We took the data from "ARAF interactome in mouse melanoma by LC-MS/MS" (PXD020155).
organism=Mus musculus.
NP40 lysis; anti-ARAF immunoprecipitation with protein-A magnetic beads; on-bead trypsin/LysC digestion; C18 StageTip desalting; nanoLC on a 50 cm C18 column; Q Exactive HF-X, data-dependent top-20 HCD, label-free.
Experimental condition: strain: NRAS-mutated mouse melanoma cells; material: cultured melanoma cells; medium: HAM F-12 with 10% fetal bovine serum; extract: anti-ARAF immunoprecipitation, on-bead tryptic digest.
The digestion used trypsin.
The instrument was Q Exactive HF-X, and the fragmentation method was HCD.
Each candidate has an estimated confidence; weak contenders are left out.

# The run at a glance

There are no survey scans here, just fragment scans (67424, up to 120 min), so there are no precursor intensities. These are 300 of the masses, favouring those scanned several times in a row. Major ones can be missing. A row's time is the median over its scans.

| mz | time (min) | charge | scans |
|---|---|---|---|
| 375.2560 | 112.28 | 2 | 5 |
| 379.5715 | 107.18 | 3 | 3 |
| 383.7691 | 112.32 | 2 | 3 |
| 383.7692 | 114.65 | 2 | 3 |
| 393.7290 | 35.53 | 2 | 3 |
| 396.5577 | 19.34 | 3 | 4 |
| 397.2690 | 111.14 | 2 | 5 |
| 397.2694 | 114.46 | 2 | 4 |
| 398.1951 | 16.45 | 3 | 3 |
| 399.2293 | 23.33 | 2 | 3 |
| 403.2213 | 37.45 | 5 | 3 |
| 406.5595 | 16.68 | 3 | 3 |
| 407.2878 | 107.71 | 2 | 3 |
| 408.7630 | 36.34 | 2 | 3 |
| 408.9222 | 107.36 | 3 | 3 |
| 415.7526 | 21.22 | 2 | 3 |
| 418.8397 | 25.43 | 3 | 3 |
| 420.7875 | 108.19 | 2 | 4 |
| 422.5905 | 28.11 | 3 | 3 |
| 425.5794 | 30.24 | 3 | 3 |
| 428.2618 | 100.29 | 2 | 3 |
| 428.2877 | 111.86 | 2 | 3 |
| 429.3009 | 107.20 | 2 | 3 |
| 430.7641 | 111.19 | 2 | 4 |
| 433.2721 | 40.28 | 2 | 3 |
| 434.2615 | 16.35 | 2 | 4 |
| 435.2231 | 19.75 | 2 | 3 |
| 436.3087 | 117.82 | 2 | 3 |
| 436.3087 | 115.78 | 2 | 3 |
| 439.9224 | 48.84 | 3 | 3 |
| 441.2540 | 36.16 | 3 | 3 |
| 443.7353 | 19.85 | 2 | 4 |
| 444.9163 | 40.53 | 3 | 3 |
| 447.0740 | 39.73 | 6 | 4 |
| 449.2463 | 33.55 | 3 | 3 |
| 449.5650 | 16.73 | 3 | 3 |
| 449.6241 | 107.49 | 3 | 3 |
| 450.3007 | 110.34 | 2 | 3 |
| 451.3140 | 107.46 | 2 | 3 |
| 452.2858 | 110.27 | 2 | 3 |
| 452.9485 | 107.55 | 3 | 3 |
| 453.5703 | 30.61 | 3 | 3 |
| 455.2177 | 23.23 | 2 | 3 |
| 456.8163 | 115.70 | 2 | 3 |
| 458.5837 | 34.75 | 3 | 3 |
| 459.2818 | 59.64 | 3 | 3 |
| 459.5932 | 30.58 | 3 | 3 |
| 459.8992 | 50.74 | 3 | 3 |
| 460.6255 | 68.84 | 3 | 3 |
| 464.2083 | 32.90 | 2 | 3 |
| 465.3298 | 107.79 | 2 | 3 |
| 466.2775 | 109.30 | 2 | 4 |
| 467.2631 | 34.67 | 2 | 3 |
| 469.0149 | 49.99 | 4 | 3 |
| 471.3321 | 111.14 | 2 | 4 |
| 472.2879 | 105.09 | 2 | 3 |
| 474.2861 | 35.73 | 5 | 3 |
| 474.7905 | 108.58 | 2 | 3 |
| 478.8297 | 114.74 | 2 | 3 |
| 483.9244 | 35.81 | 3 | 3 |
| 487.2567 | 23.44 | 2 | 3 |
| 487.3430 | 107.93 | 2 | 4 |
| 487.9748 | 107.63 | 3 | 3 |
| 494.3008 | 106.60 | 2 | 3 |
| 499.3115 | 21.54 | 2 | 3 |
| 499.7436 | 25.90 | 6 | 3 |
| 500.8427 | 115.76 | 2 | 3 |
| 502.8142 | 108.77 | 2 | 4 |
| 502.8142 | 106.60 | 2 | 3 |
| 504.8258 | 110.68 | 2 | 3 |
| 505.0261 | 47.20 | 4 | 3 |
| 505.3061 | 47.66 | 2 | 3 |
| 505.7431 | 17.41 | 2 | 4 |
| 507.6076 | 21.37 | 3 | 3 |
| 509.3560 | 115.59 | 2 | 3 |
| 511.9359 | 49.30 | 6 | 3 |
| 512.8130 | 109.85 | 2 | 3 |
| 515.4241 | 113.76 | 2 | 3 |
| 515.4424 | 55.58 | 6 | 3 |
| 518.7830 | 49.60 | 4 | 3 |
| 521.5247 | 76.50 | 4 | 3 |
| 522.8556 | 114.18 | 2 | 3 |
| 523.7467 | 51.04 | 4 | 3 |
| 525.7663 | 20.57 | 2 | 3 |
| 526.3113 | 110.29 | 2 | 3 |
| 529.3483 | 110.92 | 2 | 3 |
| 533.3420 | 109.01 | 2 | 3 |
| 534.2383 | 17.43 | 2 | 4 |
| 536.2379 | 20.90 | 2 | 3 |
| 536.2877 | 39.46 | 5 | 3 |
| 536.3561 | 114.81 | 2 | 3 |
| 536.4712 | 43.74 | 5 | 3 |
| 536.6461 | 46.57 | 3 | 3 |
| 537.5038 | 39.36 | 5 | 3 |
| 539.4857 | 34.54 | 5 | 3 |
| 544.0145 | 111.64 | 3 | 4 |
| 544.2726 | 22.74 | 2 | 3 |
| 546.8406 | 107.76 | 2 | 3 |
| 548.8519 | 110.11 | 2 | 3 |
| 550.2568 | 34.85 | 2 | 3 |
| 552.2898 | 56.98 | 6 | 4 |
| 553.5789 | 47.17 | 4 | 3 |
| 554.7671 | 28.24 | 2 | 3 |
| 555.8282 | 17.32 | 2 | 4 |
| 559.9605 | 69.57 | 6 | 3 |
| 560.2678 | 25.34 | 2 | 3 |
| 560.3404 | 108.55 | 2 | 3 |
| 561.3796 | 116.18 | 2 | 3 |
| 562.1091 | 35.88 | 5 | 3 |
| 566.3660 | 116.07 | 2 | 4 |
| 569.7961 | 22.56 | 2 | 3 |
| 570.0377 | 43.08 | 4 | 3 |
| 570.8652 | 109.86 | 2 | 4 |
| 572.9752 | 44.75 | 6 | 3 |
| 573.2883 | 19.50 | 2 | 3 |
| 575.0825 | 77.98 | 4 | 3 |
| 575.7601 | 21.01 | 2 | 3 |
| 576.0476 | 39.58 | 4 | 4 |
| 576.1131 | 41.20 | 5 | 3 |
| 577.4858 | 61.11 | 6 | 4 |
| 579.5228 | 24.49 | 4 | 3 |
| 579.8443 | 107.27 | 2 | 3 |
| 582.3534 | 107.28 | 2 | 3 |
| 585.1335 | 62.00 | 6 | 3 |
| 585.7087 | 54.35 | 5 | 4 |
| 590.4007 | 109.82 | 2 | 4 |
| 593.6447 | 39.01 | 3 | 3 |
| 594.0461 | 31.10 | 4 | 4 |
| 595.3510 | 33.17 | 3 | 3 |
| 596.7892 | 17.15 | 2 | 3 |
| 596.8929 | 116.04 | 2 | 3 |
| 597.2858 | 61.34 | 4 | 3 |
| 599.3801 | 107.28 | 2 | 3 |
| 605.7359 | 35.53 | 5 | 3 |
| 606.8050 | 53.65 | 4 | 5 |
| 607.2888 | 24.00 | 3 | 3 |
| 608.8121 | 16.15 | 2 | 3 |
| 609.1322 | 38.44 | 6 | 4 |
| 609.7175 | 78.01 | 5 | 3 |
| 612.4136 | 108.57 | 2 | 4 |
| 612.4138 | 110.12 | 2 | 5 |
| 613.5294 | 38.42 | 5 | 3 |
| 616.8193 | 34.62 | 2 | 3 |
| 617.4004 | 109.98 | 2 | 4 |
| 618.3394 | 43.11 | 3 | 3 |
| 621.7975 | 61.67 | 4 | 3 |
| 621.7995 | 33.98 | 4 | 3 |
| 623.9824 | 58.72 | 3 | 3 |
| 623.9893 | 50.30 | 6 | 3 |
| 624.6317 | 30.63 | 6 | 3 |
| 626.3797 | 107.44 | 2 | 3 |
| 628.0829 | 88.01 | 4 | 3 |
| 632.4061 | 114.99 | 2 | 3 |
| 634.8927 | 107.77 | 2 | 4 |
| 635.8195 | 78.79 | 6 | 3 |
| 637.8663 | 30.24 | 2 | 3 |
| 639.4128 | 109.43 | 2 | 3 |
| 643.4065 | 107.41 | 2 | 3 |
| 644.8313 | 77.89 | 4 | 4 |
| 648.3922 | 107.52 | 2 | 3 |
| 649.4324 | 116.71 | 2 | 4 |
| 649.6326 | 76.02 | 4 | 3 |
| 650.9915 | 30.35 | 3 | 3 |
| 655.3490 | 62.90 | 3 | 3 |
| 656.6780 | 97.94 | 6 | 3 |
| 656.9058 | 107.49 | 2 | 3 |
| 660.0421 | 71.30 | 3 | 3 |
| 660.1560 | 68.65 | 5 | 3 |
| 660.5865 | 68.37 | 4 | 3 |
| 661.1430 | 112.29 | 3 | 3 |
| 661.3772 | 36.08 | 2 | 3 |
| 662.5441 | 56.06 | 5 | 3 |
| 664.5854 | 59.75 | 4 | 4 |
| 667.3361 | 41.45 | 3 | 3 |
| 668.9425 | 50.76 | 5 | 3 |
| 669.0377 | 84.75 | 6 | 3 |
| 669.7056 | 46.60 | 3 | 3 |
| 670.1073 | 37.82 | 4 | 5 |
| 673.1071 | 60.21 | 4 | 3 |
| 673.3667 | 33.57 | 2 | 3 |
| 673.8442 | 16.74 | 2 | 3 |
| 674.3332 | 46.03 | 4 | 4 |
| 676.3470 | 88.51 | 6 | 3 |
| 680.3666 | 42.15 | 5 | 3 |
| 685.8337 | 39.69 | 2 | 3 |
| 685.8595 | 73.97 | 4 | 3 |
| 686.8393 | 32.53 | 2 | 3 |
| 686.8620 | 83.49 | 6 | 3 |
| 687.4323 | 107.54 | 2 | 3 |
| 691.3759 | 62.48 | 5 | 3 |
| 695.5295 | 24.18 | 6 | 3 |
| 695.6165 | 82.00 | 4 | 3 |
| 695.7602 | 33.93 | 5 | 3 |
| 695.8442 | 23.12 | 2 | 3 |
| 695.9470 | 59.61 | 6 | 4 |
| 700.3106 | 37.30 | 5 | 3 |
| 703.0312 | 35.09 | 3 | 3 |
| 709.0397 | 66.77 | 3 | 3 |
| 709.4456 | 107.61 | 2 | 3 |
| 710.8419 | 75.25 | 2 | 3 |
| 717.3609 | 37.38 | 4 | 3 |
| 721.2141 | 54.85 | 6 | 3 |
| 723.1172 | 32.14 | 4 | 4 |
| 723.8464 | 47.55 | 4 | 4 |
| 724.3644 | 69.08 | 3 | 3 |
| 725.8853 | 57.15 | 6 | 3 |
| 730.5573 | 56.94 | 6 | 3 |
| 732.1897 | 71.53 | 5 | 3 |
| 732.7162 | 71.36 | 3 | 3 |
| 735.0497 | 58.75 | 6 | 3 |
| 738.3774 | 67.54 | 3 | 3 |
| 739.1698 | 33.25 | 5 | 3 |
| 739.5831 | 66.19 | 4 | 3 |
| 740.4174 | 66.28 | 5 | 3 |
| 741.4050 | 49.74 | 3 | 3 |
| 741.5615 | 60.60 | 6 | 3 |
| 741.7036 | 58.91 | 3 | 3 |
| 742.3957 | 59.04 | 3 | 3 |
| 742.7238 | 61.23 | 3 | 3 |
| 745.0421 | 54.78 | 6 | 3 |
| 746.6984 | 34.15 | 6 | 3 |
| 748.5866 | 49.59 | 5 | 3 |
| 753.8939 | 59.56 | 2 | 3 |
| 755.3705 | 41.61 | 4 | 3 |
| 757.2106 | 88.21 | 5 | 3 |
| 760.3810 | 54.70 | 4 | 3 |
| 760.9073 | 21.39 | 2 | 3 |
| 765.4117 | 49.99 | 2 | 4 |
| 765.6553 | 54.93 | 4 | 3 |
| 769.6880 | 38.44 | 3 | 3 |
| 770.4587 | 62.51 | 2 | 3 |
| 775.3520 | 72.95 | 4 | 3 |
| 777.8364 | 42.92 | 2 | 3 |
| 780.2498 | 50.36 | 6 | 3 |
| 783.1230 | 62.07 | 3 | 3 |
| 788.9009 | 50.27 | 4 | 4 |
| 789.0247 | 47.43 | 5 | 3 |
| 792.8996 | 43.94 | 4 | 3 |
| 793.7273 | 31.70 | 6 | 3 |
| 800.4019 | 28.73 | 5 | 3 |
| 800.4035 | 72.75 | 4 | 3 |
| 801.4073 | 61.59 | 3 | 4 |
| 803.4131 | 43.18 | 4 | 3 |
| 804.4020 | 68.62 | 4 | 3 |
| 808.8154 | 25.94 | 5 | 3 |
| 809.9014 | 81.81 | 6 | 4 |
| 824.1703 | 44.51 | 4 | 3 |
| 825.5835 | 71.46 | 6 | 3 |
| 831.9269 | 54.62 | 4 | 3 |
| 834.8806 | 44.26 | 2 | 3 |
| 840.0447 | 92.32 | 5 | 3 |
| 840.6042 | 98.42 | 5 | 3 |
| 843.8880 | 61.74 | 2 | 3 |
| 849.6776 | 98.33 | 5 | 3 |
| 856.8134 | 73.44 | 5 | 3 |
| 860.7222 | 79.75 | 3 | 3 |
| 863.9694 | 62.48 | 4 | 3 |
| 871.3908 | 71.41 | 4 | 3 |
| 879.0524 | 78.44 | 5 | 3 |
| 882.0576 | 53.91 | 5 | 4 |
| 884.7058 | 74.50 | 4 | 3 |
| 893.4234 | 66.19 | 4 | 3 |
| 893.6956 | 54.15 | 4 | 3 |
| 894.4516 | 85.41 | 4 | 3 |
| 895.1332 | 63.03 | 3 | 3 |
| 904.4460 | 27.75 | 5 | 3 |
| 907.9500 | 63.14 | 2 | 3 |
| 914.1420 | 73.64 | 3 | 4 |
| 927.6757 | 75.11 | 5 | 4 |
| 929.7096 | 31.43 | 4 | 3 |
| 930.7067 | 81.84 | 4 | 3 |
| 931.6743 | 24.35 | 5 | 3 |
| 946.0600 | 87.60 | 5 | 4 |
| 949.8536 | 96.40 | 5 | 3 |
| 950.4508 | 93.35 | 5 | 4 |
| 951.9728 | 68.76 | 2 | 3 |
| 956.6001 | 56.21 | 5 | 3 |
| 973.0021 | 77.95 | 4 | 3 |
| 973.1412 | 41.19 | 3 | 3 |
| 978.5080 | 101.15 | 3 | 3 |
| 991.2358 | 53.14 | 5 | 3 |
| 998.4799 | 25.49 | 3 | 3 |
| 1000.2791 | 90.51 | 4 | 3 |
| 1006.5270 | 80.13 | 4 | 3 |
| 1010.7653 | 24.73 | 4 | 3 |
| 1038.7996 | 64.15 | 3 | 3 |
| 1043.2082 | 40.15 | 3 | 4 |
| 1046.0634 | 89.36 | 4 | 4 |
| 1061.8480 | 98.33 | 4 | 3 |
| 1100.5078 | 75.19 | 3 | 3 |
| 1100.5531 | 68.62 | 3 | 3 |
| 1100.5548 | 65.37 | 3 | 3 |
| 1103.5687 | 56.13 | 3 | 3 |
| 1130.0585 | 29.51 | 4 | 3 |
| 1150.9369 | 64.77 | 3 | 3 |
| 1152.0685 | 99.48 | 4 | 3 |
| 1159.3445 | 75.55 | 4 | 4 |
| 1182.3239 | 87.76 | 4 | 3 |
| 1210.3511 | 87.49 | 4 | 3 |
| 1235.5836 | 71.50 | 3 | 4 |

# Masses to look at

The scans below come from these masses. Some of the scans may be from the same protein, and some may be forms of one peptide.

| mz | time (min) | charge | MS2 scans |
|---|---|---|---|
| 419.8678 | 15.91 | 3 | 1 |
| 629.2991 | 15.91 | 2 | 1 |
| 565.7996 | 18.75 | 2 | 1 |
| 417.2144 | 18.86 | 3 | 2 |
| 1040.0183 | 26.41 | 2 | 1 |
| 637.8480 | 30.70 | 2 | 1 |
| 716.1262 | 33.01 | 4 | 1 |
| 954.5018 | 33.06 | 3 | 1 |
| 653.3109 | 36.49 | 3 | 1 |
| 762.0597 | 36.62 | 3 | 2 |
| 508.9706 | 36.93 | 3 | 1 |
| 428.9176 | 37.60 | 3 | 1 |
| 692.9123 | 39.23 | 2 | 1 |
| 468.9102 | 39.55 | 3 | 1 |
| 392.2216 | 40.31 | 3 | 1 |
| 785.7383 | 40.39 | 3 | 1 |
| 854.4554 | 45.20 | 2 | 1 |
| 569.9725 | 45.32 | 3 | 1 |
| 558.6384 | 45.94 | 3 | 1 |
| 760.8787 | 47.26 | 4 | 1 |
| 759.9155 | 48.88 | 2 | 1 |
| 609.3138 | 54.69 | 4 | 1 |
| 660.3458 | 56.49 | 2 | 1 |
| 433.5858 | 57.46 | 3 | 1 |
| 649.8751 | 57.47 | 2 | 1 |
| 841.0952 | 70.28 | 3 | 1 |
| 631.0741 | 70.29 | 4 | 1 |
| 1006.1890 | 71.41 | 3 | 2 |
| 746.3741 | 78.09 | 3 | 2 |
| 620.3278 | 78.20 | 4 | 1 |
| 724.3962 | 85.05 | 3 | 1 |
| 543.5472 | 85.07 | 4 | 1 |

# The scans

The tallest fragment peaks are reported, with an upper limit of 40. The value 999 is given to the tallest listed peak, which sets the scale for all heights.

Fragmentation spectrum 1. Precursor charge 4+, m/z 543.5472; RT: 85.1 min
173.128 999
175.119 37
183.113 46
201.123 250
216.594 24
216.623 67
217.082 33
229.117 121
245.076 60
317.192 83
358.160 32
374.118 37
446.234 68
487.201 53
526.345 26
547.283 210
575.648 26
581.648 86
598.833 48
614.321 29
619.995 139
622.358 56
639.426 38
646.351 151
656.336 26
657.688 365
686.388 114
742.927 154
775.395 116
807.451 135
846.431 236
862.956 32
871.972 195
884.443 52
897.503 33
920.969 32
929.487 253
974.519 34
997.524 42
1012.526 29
Candidate sequences:
1. SILDEELQRLKAEVTEAAR, 0.99
Source protein: Plectin (Plec, Q9QXS1)
Fragment annotation: a2 = 173.128, y17^3 = 657.688, y16^2 = 929.487, b2 = 201.123, y8 = 846.431, y5 = 547.283, y15^2 = 871.972, y13^2 = 742.927, y6 = 646.351, y16^3 = 619.995, y14^2 = 807.451, int LD = 229.117, y7 = 775.395, y12^2 = 686.388, y15^3 = 581.648, y3 = 317.192, y4 = 446.234, int DE = 245.076, y11^2 = 622.358, int LDEE = 487.201, b2-18 = 183.113, int DEE = 374.118, y1 = 175.119, y9 = 974.519, int DE-28 = 217.082, y16-17^2 = 920.969, int LDE = 358.160, int QRLK = 526.345

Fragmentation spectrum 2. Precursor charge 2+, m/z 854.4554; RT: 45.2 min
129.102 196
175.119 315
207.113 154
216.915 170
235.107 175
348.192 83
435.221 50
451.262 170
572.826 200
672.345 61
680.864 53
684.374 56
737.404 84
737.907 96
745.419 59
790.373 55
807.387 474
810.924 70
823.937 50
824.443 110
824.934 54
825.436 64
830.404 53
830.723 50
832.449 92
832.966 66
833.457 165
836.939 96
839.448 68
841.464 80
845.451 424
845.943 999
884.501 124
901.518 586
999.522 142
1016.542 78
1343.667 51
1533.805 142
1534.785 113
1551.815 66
Candidate sequences:
1. SFLSEKDSLLQRER, 0.99
Source protein: Plectin (Plec, Q9QXS1)
Fragment annotation: p-17^2 = 845.943, y7 = 901.518, b7 = 807.387, p-18^2 = 845.451, y1 = 175.119, y9^2 = 572.826, b2 = 235.107, y7^2 = 451.262, a2 = 207.113, y8-17 = 999.522, b13 = 1533.805, y7-17 = 884.501, y12^2 iso1 = 737.907, y12^2 = 737.404, b3 = 348.192, y8 = 1016.542, y13^2 = 810.924, y11-17^2 = 672.345, y5-17 = 684.374, b7-17 = 790.373, y11^2 = 680.864, y11-17 = 1343.667, b4 = 435.221

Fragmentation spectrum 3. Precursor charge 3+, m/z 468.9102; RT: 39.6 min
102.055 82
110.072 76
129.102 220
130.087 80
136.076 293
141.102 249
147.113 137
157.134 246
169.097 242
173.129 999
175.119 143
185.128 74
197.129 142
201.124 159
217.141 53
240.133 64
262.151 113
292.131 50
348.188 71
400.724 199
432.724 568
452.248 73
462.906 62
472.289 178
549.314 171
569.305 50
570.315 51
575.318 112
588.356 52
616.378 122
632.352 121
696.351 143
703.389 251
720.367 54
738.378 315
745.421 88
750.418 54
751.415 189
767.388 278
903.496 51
Candidate sequences:
1. QLEMSAEAERLK, 0.90
Source protein: Plectin (Plec, Q9QXS1)
Fragment annotation: y1-18 = 129.102, y1 = 147.113, y5 = 616.378, y6 = 745.421, Imm-E = 102.055, y1-17 = 130.087, y8^2 = 452.248, p-18^3 = 462.906, y8 = 903.496
Likely also present: APAM[+15.9949]FNIR [z=2] - b2 = 169.097, y1 = 175.119, b3 = 240.133, y4 = 549.314, y5 = 696.351, y6 = 767.388

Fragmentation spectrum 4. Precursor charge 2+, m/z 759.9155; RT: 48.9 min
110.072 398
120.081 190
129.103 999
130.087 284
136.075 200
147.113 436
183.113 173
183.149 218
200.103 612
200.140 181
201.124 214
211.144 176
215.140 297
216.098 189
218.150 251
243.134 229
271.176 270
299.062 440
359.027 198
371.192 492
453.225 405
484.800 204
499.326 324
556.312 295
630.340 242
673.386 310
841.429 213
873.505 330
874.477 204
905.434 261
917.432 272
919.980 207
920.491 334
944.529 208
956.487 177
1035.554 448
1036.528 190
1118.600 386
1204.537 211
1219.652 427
Candidate sequences:
1. AGAVTSSASLSSPALAK as its M+1 isotope, 0.90
Source protein: Treacle protein (Tcof1, O08784)
Fragment annotation: y1-18 = 129.103, b3 = 200.103, y1 = 147.113, y13 = 1219.652, y12 = 1118.600, y9 = 873.505, y5 = 499.326, y7 = 673.386, y1-17 = 130.087, y2 = 218.150, y2-17 = 201.124, y10 = 944.529, y2-18 = 200.140

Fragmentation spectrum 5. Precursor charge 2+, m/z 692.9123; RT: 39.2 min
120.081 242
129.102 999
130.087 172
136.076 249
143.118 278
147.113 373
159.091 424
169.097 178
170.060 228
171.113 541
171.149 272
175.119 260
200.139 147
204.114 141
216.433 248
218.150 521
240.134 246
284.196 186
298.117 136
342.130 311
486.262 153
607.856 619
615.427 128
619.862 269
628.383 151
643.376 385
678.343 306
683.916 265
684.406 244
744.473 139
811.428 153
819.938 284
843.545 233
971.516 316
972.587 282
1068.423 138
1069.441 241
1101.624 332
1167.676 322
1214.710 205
Candidate sequences:
1. VALEEVERLKAK, 0.99
Source protein: Plectin (Plec, Q9QXS1)
Fragment annotation: y1-18 = 129.102, y10^2 = 607.856, b2 = 171.113, y2 = 218.150, y11^2 = 643.376, y1 = 147.113, y9 = 1101.624, b10 = 1167.676, y8 = 972.587, a2 = 143.118, b11^2 = 619.862, p-17^2 = 684.406, y7 = 843.545, y10 = 1214.710, b3 = 284.196, y1-17 = 130.087, y2-18 = 200.139, y6 = 744.473, y5 = 615.427

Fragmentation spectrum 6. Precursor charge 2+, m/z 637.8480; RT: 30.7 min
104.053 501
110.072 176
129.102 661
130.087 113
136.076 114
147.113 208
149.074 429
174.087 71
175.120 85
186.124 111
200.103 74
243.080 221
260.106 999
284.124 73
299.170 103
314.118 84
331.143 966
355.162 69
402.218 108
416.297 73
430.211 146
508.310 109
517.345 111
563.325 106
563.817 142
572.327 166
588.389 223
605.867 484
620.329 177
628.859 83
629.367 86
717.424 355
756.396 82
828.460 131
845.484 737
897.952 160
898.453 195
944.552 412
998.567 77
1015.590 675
Candidate sequences:
1. MQAVQEATRLK, 0.99
Source protein: Plectin (Plec, Q9QXS1)
Fragment annotation: b2 = 260.106, b3 = 331.143, y7 = 845.484, y9 = 1015.590, y1-18 = 129.102, Imm-M = 104.053, y8 = 944.552, y6 = 717.424, b2-17 = 243.080, y1 = 147.113, y10^2 = 572.327, b4 = 430.211, y10-17^2 = 563.817, y7-17 = 828.460, y1-17 = 130.087, y4 = 517.345, a4 = 402.218, y10-18^2 = 563.325, int QAV = 299.170, b3-17 = 314.118, y9-17 = 998.567, int QA = 200.103, y3 = 416.297

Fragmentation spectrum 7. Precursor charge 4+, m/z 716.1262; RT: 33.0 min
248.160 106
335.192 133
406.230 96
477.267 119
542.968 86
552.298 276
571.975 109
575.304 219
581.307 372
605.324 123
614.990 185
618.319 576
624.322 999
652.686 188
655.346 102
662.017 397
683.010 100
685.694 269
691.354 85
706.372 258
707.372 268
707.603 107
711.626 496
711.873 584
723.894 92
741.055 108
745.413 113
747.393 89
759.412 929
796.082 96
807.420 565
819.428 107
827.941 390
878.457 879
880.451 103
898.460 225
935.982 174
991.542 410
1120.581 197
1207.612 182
Candidate sequences:
1. LQRLEEEHRAALAHSEIATTQAASTK, 0.99
Source protein: Plectin (Plec, Q9QXS1)
Fragment annotation: b16^3 = 624.322, b13^2 = 759.412, y9 = 878.457, p-17^4 = 711.873, y8 = 807.420, p-18^4 = 711.626, y10 = 991.542, b17^3 = 662.017, b14^2 = 827.941, b15^3 = 581.307, b14^3 = 552.298, b18^3 = 685.694, y7 = 706.372, b7 = 898.460, y11 = 1120.581, y12 = 1207.612, b16^2 = 935.982, y3 = 335.192, y6 = 605.324, y5 = 477.267, b22^3 = 819.428, y2 = 248.160, b7-18 = 880.451, y19^3 = 655.346, y4 = 406.230, b12^2 = 723.894

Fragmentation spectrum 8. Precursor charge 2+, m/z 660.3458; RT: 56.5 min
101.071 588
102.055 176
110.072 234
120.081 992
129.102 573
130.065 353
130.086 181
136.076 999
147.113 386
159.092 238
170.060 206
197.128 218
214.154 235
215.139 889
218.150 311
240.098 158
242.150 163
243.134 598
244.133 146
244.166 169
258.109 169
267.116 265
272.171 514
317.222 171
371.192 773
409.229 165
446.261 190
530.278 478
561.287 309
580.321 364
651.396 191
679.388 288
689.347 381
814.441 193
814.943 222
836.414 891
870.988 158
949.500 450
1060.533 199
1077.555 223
Candidate sequences:
1. LEQLFQDEVAK, 0.99
Source protein: Plectin (Plec, Q9QXS1)
Fragment annotation: Imm-F = 120.081, y7 = 836.414, a2 = 215.139, b3 = 371.192, b2 = 243.134, Imm-Q = 101.071, y1-18 = 129.102, y9-18^2 = 530.278, y8 = 949.500, y1 = 147.113, y6 = 689.347, y2 = 218.150, y5 = 561.287, int QL-28 = 214.154, y9 = 1077.555, y9-17 = 1060.533, y4 = 446.261, y1-17 = 130.086, Imm-E = 102.055, y3 = 317.222, int EQ = 258.109, int QL = 242.150, int EQ-18 = 240.098

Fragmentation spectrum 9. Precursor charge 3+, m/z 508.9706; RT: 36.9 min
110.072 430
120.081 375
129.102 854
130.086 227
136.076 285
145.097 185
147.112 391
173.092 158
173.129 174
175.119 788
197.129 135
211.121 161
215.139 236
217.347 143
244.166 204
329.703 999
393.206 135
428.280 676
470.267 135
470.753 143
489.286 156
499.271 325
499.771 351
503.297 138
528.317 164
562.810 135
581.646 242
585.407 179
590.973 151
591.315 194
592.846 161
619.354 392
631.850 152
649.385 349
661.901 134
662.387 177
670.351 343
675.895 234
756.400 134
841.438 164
Candidate sequences:
1. ARIEAENRALILR, 0.99
Source protein: Plectin (Plec, Q9QXS1)
Fragment annotation: y1 = 175.119, y7^2 = 428.280, b11^2 = 619.354, y11^2 = 649.385, b6 = 670.351, b12^2 = 675.895, y5 = 585.407, y9^2 = 528.317, y10^2 = 592.846, b2-17 = 211.121, b8^2 = 470.753, p-17^3 = 503.297, b4 = 470.267, b10^2 = 562.810

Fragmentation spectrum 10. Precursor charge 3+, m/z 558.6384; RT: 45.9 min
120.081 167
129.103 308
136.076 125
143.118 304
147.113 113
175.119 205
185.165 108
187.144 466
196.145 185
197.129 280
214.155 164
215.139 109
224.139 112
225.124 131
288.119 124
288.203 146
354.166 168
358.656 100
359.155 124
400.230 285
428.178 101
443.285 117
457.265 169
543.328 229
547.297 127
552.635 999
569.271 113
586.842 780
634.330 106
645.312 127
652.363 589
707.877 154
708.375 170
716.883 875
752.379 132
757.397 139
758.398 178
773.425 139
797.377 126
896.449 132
Candidate sequences:
1. QLEMSAEAERLKLR, 0.99
Source protein: Plectin (Plec, Q9QXS1)
Fragment annotation: p-18^3 = 552.635, y12^2 = 716.883, y10^2 = 586.842, y11^2 = 652.363, y9^2 = 543.328, y1 = 175.119, y12-17^2 = 708.375, b3-17 = 354.166, a2 = 214.155, y12-18^2 = 707.877, y2 = 288.203, y13^2 = 773.425, b2-17 = 225.124, int SAE = 288.119, int SAEA = 359.155, y7^2 = 443.285, b2-18 = 224.139

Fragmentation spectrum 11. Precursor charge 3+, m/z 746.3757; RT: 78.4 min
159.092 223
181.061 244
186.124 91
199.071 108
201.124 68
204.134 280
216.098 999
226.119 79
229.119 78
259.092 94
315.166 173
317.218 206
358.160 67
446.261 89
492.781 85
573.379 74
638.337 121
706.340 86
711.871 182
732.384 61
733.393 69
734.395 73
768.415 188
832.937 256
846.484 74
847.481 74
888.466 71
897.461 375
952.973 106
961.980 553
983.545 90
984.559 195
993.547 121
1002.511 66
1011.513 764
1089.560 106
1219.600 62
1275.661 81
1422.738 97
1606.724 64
Candidate sequences:
1. SQVEEELFSVRVQMEELGK, 0.99
Source protein: Plectin (Plec, Q9QXS1)
Fragment annotation: b2 = 216.098, y17^2 = 1011.513, y16^2 = 961.980, y15^2 = 897.461, y2 = 204.134, y14^2 = 832.937, y3 = 317.218, y13^2 = 768.415, y12^2 = 711.871, b3 = 315.166, y11^2 = 638.337, b2-17 = 199.071, y16-18^2 = 952.973, y12 = 1422.738, int EE = 259.092, y2-18 = 186.124, y4 = 446.261, y6 = 706.340, y11 = 1275.661, int VE = 229.119, int VE-28 = 201.124, int VEE = 358.160, y17-18^2 = 1002.511

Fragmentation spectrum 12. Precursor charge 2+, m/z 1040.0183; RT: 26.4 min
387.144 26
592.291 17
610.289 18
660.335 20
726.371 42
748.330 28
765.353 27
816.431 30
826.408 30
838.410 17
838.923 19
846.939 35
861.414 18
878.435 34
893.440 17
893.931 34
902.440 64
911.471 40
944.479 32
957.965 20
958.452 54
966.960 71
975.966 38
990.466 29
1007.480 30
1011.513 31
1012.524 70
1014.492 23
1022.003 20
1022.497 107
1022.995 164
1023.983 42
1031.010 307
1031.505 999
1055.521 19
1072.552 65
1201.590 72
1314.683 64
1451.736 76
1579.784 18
Candidate sequences:
1. QEELQHLEQQRQQQEK, 0.99
Source protein: Plectin (Plec, Q9QXS1)
Fragment annotation: p-17^2 = 1031.505, p-18^2 = 1031.010, y11 = 1451.736, y9 = 1201.590, b15^2 = 966.960, y8 = 1072.552, b14^2 = 902.440, y10 = 1314.683, b15-17^2 = 958.452, y11^2 = 726.371, y14^2 = 911.471, y13^2 = 846.939, b7 = 878.435, b14-17^2 = 893.931, y6 = 816.431, b8 = 1007.480, b6-17 = 748.330, b6 = 765.353, b15-18^2 = 957.965, y5 = 660.335, y8-17 = 1055.521, b5-18 = 610.289, b7-17 = 861.414, y12 = 1579.784, b13^2 = 838.410, b14-18^2 = 893.440, y9-18^2 = 592.291

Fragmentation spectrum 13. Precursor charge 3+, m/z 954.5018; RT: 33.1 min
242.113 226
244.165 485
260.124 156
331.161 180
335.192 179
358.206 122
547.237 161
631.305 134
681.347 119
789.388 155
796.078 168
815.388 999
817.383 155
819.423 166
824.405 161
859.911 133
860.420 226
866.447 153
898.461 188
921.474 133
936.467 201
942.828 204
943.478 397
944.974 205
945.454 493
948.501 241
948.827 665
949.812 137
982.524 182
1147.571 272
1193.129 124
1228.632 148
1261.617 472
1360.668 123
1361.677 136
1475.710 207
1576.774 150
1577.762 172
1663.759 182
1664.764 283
Candidate sequences:
1. LQRLEEEHRAALAHSEIATTQAASTK, 0.60
Source protein: Plectin (Plec, Q9QXS1), if the peptide is right
Fragment annotation: p-17^3 = 948.827, p-18^3 = 948.501, b7 = 898.461, y19^2 = 982.524, y3 = 335.192, b14-17^2 = 819.423, b22^2 = 1228.632
Likely also present: STAATDVNGFKPSGSENPK [z=2] - y2 = 244.165, b3 = 260.124, b4 = 331.161, y3 = 358.206, b6 = 547.237, y6 = 631.305, y8 = 815.388, y9 = 943.478, y11 = 1147.571, y12 = 1261.617, y14 = 1475.710, b17 = 1663.759

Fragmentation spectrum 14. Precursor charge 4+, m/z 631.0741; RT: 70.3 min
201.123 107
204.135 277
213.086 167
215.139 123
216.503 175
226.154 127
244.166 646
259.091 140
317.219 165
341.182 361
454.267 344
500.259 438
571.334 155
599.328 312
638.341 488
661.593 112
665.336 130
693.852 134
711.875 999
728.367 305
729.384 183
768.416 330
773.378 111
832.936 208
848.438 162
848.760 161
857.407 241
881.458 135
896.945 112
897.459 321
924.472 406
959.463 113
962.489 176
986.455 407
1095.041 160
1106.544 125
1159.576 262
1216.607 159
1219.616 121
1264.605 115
Against scan 11, the neutral mass is about 284.16 Da heavier. Recurring here: scan 11's y2, y3, y11^2, y12^2, y13^2, y14^2 and y15^2. Moved by the same mass: that scan's b2 to 500.259 (b4 here), b3 to 599.328 (b5 here).
Candidate sequences:
1. QRSQVEEELFSVRVQMEELGK, 0.90
Source protein: Plectin (Plec, Q9QXS1)
Fragment annotation: y12^2 = 711.875, y11^2 = 638.341, b4 = 500.259, b8 = 986.455, y13^2 = 768.416, y15^2 = 897.459, b5 = 599.328, b6 = 728.367, y2 = 204.135, b19^2 = 1159.576, b7 = 857.407, y14^2 = 832.936, y3 = 317.219, a5 = 571.334, int EE = 259.091, b19^3 = 773.378

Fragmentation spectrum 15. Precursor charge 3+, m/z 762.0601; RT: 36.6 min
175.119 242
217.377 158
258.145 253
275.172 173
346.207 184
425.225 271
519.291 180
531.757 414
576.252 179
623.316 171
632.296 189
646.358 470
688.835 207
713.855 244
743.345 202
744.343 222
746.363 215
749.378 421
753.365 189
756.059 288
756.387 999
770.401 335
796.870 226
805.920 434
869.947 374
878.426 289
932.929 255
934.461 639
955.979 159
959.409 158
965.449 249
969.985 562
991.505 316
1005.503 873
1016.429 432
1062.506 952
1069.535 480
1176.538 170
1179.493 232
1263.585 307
Candidate sequences:
1. ERAEQESARQLQLAQEAAQK, 0.90
Source protein: Plectin (Plec, Q9QXS1)
Fragment annotation: p-17^3 = 756.387, b18^2 = 1005.503, b16^2 = 934.461, b17^2 = 969.985, b19^2 = 1069.535, b14^2 = 805.920, b15^2 = 869.947, b13^2 = 770.401, y18-17^2 = 991.505, p-18^3 = 756.059, y2-17 = 258.145, b12^2 = 713.855, y3 = 346.207, y2 = 275.172, y17-17^2 = 955.979

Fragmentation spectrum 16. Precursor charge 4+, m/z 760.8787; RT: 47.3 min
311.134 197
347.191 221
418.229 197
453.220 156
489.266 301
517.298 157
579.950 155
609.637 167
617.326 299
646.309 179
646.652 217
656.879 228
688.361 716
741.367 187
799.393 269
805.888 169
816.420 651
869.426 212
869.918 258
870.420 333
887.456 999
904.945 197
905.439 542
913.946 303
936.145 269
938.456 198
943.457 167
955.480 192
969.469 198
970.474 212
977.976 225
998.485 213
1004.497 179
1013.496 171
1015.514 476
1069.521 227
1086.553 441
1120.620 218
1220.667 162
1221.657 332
Candidate sequences:
1. QVEEAERLKQSAEEQAQAQAQAQAAAEK, 0.90
Source protein: Plectin (Plec, Q9QXS1)
Fragment annotation: y9 = 887.456, y7 = 688.361, y8 = 816.420, b16-17^2 = 905.439, y10 = 1015.514, y11 = 1086.553, b15-17^2 iso1 = 870.420, b16^2 = 913.946, y5 = 489.266, y6 = 617.326, y8-17 = 799.393, b15-17^2 = 869.918, y11-17 = 1069.521, b17^2 = 977.976, y3 = 347.191, y10-17 = 998.485, b15-18^2 = 869.426, y26^3 = 938.456, b17-17^2 = 969.469, b16-18^2 = 904.945, y4 = 418.229, b8 = 955.480, b13-17^2 = 741.367, b18-18^2 = 1004.497, b18^2 = 1013.496, b14-17^2 = 805.888, b16^3 = 609.637

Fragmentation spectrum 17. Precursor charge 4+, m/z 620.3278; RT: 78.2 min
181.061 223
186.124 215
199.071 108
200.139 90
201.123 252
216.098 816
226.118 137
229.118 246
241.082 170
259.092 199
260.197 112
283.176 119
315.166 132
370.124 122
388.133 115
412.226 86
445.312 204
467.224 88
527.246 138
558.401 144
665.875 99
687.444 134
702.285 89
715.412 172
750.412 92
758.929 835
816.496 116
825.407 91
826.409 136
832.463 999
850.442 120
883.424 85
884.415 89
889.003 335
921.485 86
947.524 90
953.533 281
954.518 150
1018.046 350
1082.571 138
Against scan 11, this peptide measures about 241.18 Da heavier. Recurring here: that scan's b2 and b3. Moved by the same mass, divided by the ion's charge: that scan's y2 to 445.312 (y4 here), y3 to 558.401 (y5 here), y4 to 687.444 (y6 here), y6 to 947.524 (y8 here), y11^2 to 758.929 (y13^2 here).
Candidate sequences:
1. SQVEEELFSVRVQMEELGKLK, 0.99
Source protein: Plectin (Plec, Q9QXS1)
Fragment annotation: y14^2 = 832.463, y13^2 = 758.929, b2 = 216.098, y17^2 = 1018.046, y15^2 = 889.003, y16^2 = 953.533, int VE-28 = 201.123, int VE = 229.118, int GK = 186.124, y4 = 445.312, int EE = 259.092, y12^2 = 715.412, int EE-18 = 241.082, y5 = 558.401, y18^2 = 1082.571, y6 = 687.444, b3 = 315.166, int EEE-18 = 370.124, int EEE = 388.133, y2 = 260.197, b2-17 = 199.071, y11^2 = 665.875, y13-17^2 = 750.412, y8 = 947.524

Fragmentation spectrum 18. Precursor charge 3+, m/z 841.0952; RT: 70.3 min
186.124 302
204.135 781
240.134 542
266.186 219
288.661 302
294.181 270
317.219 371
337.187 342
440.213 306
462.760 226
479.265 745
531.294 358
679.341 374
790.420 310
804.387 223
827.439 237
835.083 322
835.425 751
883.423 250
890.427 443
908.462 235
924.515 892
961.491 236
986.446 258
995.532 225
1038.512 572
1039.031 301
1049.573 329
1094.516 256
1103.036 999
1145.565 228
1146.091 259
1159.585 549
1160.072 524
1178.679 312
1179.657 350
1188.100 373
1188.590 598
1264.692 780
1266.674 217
The same neutral mass as scan 14, in a different charge state and at about the same time. Shared peaks include that scan's b8, b19^2, y2 and y3.
Candidate sequences:
1. QRSQVEEELFSVRVQMEELGK, 0.90
Source protein: Plectin (Plec, Q9QXS1)
Fragment annotation: b18^2 = 1103.036, y2 = 204.135, p-17^3 = 835.425, y20-17^2 = 1188.590, b17^2 = 1038.512, b19^2 = 1159.585, b20^2 = 1188.100, y3 = 317.219, p-18^3 = 835.083, y2-18 = 186.124, b8 = 986.446, b18-17^2 = 1094.516, b15^2 = 908.462

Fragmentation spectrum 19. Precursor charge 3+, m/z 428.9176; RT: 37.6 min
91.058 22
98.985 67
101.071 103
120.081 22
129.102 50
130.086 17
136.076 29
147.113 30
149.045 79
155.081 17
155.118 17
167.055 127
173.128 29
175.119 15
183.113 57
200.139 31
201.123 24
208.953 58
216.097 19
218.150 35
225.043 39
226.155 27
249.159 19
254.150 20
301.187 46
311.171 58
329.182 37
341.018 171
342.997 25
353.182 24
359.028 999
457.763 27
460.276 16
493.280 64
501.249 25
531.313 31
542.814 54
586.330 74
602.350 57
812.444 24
Candidate sequences:
1. LSVAAQEAARLR, 0.90
Source protein: Plectin (Plec, Q9QXS1)
Fragment annotation: Imm-Q = 101.071, y11^2 = 586.330, y9^2 = 493.280, b2-18 = 183.113, y10^2 = 542.814, a2 = 173.128, y8^2 = 457.763, b2 = 201.123, y1 = 175.119

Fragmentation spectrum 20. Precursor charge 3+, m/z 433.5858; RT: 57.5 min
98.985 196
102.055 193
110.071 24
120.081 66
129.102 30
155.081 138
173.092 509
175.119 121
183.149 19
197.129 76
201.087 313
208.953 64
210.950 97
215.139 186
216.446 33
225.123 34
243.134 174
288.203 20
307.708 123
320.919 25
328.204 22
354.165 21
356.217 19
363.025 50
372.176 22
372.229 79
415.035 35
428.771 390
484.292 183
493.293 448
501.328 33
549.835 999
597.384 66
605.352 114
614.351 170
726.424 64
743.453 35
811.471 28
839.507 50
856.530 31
Candidate sequences:
1. AELELELGRIR, 0.99
Source protein: Plectin (Plec, Q9QXS1)
Fragment annotation: y9^2 = 549.835, a2 = 173.092, y8^2 = 493.293, y7^2 = 428.771, b2 = 201.087, Imm-E = 102.055, int EL-28 = 215.139, int EL = 243.134, y10^2 = 614.351, y5^2 = 307.708, y1 = 175.119, y10-18^2 = 605.352, y6^2 = 372.229, y5-17 = 597.384, y6-17 = 726.424, y7-17 = 839.507, y6 = 743.453, int EL-18 = 225.123, y4 = 501.328, y7 = 856.530, int ELE = 372.176, int ELE-18 = 354.165, y2 = 288.203, int LEL = 356.217

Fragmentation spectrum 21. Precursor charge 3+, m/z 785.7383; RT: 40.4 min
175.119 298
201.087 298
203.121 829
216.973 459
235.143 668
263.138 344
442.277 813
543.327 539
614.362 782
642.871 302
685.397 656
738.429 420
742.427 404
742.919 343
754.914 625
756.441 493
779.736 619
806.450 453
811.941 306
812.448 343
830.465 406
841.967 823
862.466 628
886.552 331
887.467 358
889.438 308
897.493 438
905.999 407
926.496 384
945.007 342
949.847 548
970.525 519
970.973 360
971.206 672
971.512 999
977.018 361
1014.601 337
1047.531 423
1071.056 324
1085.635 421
Candidate sequences:
1. QSAEEQAQAQAQAQAAAEKLRK, 0.90
Source protein: Plectin (Plec, Q9QXS1)
Fragment annotation: y16^2 = 841.967, p-18^3 = 779.736, y10^2 = 543.327, y18^2 = 970.525, y15^2 = 806.450, y17-17^2 = 897.493, y10 = 1085.635, y17^2 = 905.999, y14^2 = 742.427, y9 = 1014.601, y8 = 886.552, y12^2 = 642.871

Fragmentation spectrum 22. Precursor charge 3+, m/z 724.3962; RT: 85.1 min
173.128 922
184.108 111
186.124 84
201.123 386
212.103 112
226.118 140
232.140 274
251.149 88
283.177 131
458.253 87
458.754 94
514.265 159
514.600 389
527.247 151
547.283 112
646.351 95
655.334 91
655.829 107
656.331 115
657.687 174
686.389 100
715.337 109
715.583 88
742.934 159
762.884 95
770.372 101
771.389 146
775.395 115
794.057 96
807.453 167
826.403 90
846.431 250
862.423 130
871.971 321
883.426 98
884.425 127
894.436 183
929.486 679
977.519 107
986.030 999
The same neutral mass as scan 1, in a different charge state and at about the same time. Shared peaks include scan 1's y7, y8, y12^2, y13^2, y14^2, y15^2, y16^2 and y17^3.
Candidate sequences:
1. SILDEELQRLKAEVTEAAR, 0.99
Source protein: Plectin (Plec, Q9QXS1)
Fragment annotation: y17^2 = 986.030, a2 = 173.128, y16^2 = 929.486, b2 = 201.123, y15^2 = 871.971, y8 = 846.431, y17^3 = 657.687, y14^2 = 807.453, y13^2 = 742.934, y7 = 775.395, y5 = 547.283, y17-17^2 = 977.519, y12^2 = 686.389, y6 = 646.351

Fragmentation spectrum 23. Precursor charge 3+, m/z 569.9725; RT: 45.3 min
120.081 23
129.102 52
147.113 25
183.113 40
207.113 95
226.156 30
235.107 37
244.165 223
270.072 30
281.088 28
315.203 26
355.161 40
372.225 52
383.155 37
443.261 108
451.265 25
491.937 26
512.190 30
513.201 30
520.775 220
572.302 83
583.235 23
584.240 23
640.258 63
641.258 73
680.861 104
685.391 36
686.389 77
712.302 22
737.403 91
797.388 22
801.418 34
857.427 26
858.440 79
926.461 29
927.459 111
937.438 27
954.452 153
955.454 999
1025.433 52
Same neutral mass as scan 2, at another charge and at about the same time. Shared peaks include that scan's b2, y7^2, y11^2 and y12^2.
Candidate sequences:
1. SFLSEKDSLLQRER, 0.60
Source protein: Plectin (Plec, Q9QXS1), if the peptide is right
Fragment annotation: y11^2 = 680.861, a2 = 207.113, y12^2 = 737.403, b2 = 235.107, y12^3 = 491.937, y7^2 = 451.265, Imm-F = 120.081

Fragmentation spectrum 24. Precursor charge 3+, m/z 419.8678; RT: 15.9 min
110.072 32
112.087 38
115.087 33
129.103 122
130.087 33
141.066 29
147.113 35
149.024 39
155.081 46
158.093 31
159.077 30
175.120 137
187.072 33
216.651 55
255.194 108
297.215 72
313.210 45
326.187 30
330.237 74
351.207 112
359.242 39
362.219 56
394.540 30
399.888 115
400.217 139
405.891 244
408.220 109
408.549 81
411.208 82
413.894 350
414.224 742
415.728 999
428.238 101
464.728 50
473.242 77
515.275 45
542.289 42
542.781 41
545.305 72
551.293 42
Candidate sequences:
1. QAADAEMEKHK, 0.60
Source protein: Plectin (Plec, Q9QXS1), if the peptide is right
Fragment annotation: y1-18 = 129.103, y1 = 147.113, y1-17 = 130.087, Imm-H = 110.072

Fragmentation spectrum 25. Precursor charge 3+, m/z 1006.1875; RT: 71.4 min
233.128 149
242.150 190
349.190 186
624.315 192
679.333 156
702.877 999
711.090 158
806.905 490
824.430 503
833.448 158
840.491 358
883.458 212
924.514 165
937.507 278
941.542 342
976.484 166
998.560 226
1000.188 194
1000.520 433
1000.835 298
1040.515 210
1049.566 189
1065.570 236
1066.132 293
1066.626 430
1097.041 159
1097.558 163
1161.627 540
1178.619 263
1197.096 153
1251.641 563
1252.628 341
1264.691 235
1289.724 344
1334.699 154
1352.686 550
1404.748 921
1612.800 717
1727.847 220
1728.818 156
Candidate sequences:
1. LLSAERAVTGYKDPYTGEQISLFQAMK, 0.99
Source protein: Plectin (Plec, Q9QXS1)
Fragment annotation: b13^2 = 702.877, b13 = 1404.748, y14 = 1612.800, y11 = 1251.641, y12 = 1352.686, b11 = 1161.627, y7 = 824.430, y14^2 = 806.905, p-17^3 = 1000.520, b8 = 840.491, b12 = 1289.724, b9 = 941.542, y8 = 937.507, y9 = 1065.570, b10 = 998.560, y15 = 1727.847, b16^2 = 883.458, b19^2 = 1040.515, p-18^3 = 1000.188, y5 = 624.315, int QI = 242.150, y3 = 349.190, b18^2 = 976.484, b9-17 = 924.514, b24^2 = 1334.699

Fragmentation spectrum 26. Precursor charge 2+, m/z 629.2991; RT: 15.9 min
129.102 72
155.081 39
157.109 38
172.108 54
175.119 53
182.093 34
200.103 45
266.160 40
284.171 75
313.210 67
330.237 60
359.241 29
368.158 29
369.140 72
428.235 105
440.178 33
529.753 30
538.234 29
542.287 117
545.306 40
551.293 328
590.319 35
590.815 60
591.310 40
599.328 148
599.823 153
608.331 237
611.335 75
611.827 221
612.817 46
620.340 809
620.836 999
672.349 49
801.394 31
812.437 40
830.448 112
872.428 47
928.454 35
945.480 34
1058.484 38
Candidate sequences:
1. QAADAEMEKHK, 0.90
Source protein: Plectin (Plec, Q9QXS1)
Fragment annotation: y2 = 284.171, b4-17 = 369.140, y1-18 = 129.102, a2 = 172.108, y5 = 672.349, y7 = 872.428, b2 = 200.103, y2-18 = 266.160, y9 = 1058.484, b2-18 = 182.093, b5-17 = 440.178, y6 = 801.394, y9^2 = 529.753, b4-18 = 368.158

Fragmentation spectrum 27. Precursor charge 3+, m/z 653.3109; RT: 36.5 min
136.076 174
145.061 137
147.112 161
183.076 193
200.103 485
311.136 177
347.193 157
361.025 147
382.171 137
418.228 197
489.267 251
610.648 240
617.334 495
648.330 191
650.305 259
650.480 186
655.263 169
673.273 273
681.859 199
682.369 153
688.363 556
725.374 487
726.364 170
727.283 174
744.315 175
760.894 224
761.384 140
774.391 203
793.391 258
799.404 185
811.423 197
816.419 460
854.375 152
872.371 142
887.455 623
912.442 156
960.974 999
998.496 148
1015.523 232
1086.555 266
Relative to scan 16, this peptide measures about 1082.57 Da lighter. The peaks in common include that scan's y4, y5, y6, y7, y8, y9, y10 and y11.
Candidate sequences:
1. QSAEEQAQAQAQAQAAAEK, 0.98
Source protein: Plectin (Plec, Q9QXS1)
Fragment annotation: y9 = 887.455, y7 = 688.363, y6 = 617.334, int QA = 200.103, y8 = 816.419, b6 = 673.273, y11 = 1086.555, y5 = 489.267, y10 = 1015.523, y4 = 418.228, y8-17 = 799.404, b7 = 744.315, b7-17 = 727.283, b6-18 = 655.263, y1 = 147.112, y3 = 347.193, b8-18 = 854.375, y10-17 = 998.496, b8 = 872.371

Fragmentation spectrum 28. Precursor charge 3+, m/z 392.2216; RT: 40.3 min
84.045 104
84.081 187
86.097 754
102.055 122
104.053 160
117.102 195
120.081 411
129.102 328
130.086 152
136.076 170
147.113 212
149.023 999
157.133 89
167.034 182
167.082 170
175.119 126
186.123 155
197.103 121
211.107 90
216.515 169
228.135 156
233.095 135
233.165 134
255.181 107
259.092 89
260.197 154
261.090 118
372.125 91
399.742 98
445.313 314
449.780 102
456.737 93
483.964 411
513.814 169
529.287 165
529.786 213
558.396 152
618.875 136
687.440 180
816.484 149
Compared with scan 17, this peptide measures about 1303.64 Da lighter. The peaks in common include scan 17's y2, y4, y5 and y6.
Candidate sequences:
1. VQMEELGKLK, 0.99
Source protein: Plectin (Plec, Q9QXS1)
Fragment annotation: Imm-L/I = 86.097, y1-18 = 129.102, y4 = 445.313, y9-17^2 = 529.786, y1 = 147.113, Imm-K-17 = 84.081, y6 = 687.440, y9-18^2 = 529.287, Imm-M = 104.053, b2 = 228.135, y2 = 260.197, y1-17 = 130.086, y5 = 558.396, y7 = 816.484, Imm-E = 102.055, Imm-E-18 = 84.045, y7-18^2 = 399.742, b2-17 = 211.107

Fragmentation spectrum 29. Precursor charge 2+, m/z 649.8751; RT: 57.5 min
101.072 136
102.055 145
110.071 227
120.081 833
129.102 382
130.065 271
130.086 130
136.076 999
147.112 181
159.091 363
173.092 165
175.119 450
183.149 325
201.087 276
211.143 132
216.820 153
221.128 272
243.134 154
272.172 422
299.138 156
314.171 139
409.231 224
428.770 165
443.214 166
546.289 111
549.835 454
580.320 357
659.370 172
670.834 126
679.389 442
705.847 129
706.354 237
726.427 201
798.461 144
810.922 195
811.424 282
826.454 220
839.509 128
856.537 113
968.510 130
Same neutral mass as scan 20, at another charge and at about the same time. The peaks in common include scan 20's b2, y1, y7, y7^2 and y9^2.
Candidate sequences:
1. AELELELGRIR, 0.90
Source protein: Plectin (Plec, Q9QXS1)
Fragment annotation: y9^2 = 549.835, y1 = 175.119, b2 = 201.087, y6-17 = 726.427, b4 = 443.214, y7^2 = 428.770, a2 = 173.092, Imm-E = 102.055, b3 = 314.171, y7-17 = 839.509, y7 = 856.537

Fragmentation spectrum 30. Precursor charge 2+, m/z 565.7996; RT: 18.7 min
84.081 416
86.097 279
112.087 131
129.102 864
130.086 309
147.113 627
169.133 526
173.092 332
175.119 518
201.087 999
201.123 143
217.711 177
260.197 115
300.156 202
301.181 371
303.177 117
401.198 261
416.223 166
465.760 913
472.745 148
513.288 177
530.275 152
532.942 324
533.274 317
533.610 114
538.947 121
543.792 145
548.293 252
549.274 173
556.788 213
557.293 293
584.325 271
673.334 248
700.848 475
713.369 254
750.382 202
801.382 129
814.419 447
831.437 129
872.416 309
Candidate sequences:
1. AEVTEAARQR, 0.99
Source protein: Plectin (Plec, Q9QXS1)
Fragment annotation: b2 = 201.087, y8^2 = 465.760, y1 = 175.119, y7-17 = 814.419, y5^2 = 301.181, a2 = 173.092, p-17^2 = 557.293, y5-17 = 584.325, b4 = 401.198, y6-17 = 713.369, p-18^2 = 556.788, b3 = 300.156, y4-17 = 513.288, y7^2 = 416.223, y9^2 = 530.275, int VT = 201.123, Imm-R-17 = 112.087, y7 = 831.437, y2 = 303.177

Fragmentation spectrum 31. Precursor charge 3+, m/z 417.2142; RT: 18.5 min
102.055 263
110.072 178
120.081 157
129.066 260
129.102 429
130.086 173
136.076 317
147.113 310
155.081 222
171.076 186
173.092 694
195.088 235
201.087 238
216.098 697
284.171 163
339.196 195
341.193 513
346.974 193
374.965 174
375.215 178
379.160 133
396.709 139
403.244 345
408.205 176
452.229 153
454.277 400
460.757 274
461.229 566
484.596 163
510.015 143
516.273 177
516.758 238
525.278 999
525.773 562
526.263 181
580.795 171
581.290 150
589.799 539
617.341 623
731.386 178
Candidate sequences:
1. AEEDAQRFRK, 0.95
Source protein: Plectin (Plec, Q9QXS1)
Fragment annotation: y8^2 = 525.278, a2 = 173.092, y9^2 = 589.799, y1-18 = 129.102, y6^2 = 403.244, y1 = 147.113, y7^2 = 460.757, Imm-E = 102.055, b2 = 201.087, y8-18^2 = 516.273, y1-17 = 130.086, y9-18^2 = 580.795, Imm-F = 120.081, y9-17^2 = 581.290
Likely also present: TNYIGHK [z=2] - b2 = 216.098, y2 = 284.171, y3 = 341.193, b3 = 379.160, y4 = 454.277, y5 = 617.341, y6 = 731.386

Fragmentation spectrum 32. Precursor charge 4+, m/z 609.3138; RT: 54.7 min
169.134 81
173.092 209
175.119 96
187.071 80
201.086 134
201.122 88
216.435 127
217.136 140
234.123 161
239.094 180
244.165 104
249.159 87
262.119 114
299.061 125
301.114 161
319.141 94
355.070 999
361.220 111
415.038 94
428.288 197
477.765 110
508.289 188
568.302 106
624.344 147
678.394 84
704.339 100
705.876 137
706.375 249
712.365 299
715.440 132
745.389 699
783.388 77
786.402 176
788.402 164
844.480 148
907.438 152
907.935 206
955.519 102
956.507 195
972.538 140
Candidate sequences:
1. AEVTEAARQRSQVEEELFSVR, 0.90
Source protein: Plectin (Plec, Q9QXS1)
Fragment annotation: y19^3 = 745.389, y18^3 = 712.365, a2 = 173.092, b16^2 iso1 = 907.935, y4 = 508.289, y20^3 = 788.402, b16^2 = 907.438, b2 = 201.086, y3 = 361.220, y1 = 175.119

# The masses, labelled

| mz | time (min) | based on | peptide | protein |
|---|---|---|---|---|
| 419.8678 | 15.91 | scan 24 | QAADAEMEKHK (uncertain) | Plec, if the peptide is right |
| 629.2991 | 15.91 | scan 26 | QAADAEMEKHK | Plec |
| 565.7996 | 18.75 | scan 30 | AEVTEAARQR | Plec |
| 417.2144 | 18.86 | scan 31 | AEEDAQRFRK | Plec |
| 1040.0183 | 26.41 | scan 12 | QEELQHLEQQRQQQEK | Plec |
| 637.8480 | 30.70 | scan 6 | MQAVQEATRLK | Plec |
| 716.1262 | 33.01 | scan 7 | LQRLEEEHRAALAHSEIATTQAASTK | Plec |
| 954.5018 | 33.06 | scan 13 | LQRLEEEHRAALAHSEIATTQAASTK (uncertain) | Plec, if the peptide is right |
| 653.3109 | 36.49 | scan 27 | QSAEEQAQAQAQAQAAAEK | Plec |
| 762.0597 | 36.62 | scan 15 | ERAEQESARQLQLAQEAAQK | Plec |
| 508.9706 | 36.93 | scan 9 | ARIEAENRALILR | Plec |
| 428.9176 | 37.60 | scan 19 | LSVAAQEAARLR | Plec |
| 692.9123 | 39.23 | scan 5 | VALEEVERLKAK | Plec |
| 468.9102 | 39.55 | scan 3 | QLEMSAEAERLK | Plec |
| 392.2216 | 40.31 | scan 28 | VQMEELGKLK | Plec |
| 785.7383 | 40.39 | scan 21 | QSAEEQAQAQAQAQAAAEKLRK | Plec |
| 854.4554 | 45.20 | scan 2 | SFLSEKDSLLQRER | Plec |
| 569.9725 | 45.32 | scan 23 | SFLSEKDSLLQRER (uncertain) | Plec, if the peptide is right |
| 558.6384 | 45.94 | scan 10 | QLEMSAEAERLKLR | Plec |
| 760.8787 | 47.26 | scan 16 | QVEEAERLKQSAEEQAQAQAQAQAAAEK | Plec |
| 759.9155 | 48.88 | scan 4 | AGAVTSSASLSSPALAK as its M+1 isotope | Tcof1 |
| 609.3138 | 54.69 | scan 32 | AEVTEAARQRSQVEEELFSVR | Plec |
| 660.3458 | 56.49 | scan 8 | LEQLFQDEVAK | Plec |
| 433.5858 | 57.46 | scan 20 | AELELELGRIR | Plec |
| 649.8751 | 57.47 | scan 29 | AELELELGRIR | Plec |
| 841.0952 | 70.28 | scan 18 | QRSQVEEELFSVRVQMEELGK | Plec |
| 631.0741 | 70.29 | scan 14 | QRSQVEEELFSVRVQMEELGK | Plec |
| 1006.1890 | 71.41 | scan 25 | LLSAERAVTGYKDPYTGEQISLFQAMK | Plec |
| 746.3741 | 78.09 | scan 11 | SQVEEELFSVRVQMEELGK | Plec |
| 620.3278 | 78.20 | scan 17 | SQVEEELFSVRVQMEELGKLK | Plec |
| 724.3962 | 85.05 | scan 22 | SILDEELQRLKAEVTEAAR | Plec |
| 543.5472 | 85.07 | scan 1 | SILDEELQRLKAEVTEAAR | Plec |

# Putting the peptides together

- Scans 1, 2, 3, 5, 6, 7, 8, 9, 10, 11, 12, 14, 15, 16, 17, 18, 19, 20, 21, 22, 25, 26, 27, 28, 29, 30, 31 and 32: 25 peptides of Plectin (Plec, Q9QXS1). These scans cover residues 2087-2097, 2151-2162, 2171-2190, 2255-2285, 2306-2316, 2348-2402, 2428-2439, 2461-2471, 2520-2533, 2544-2553, 2639-2652, 2661-2671, 2715-2730, 2743-2768 and 2911-2937 of its 4691 residues. Scans 13, 23 and 24 may belong here too.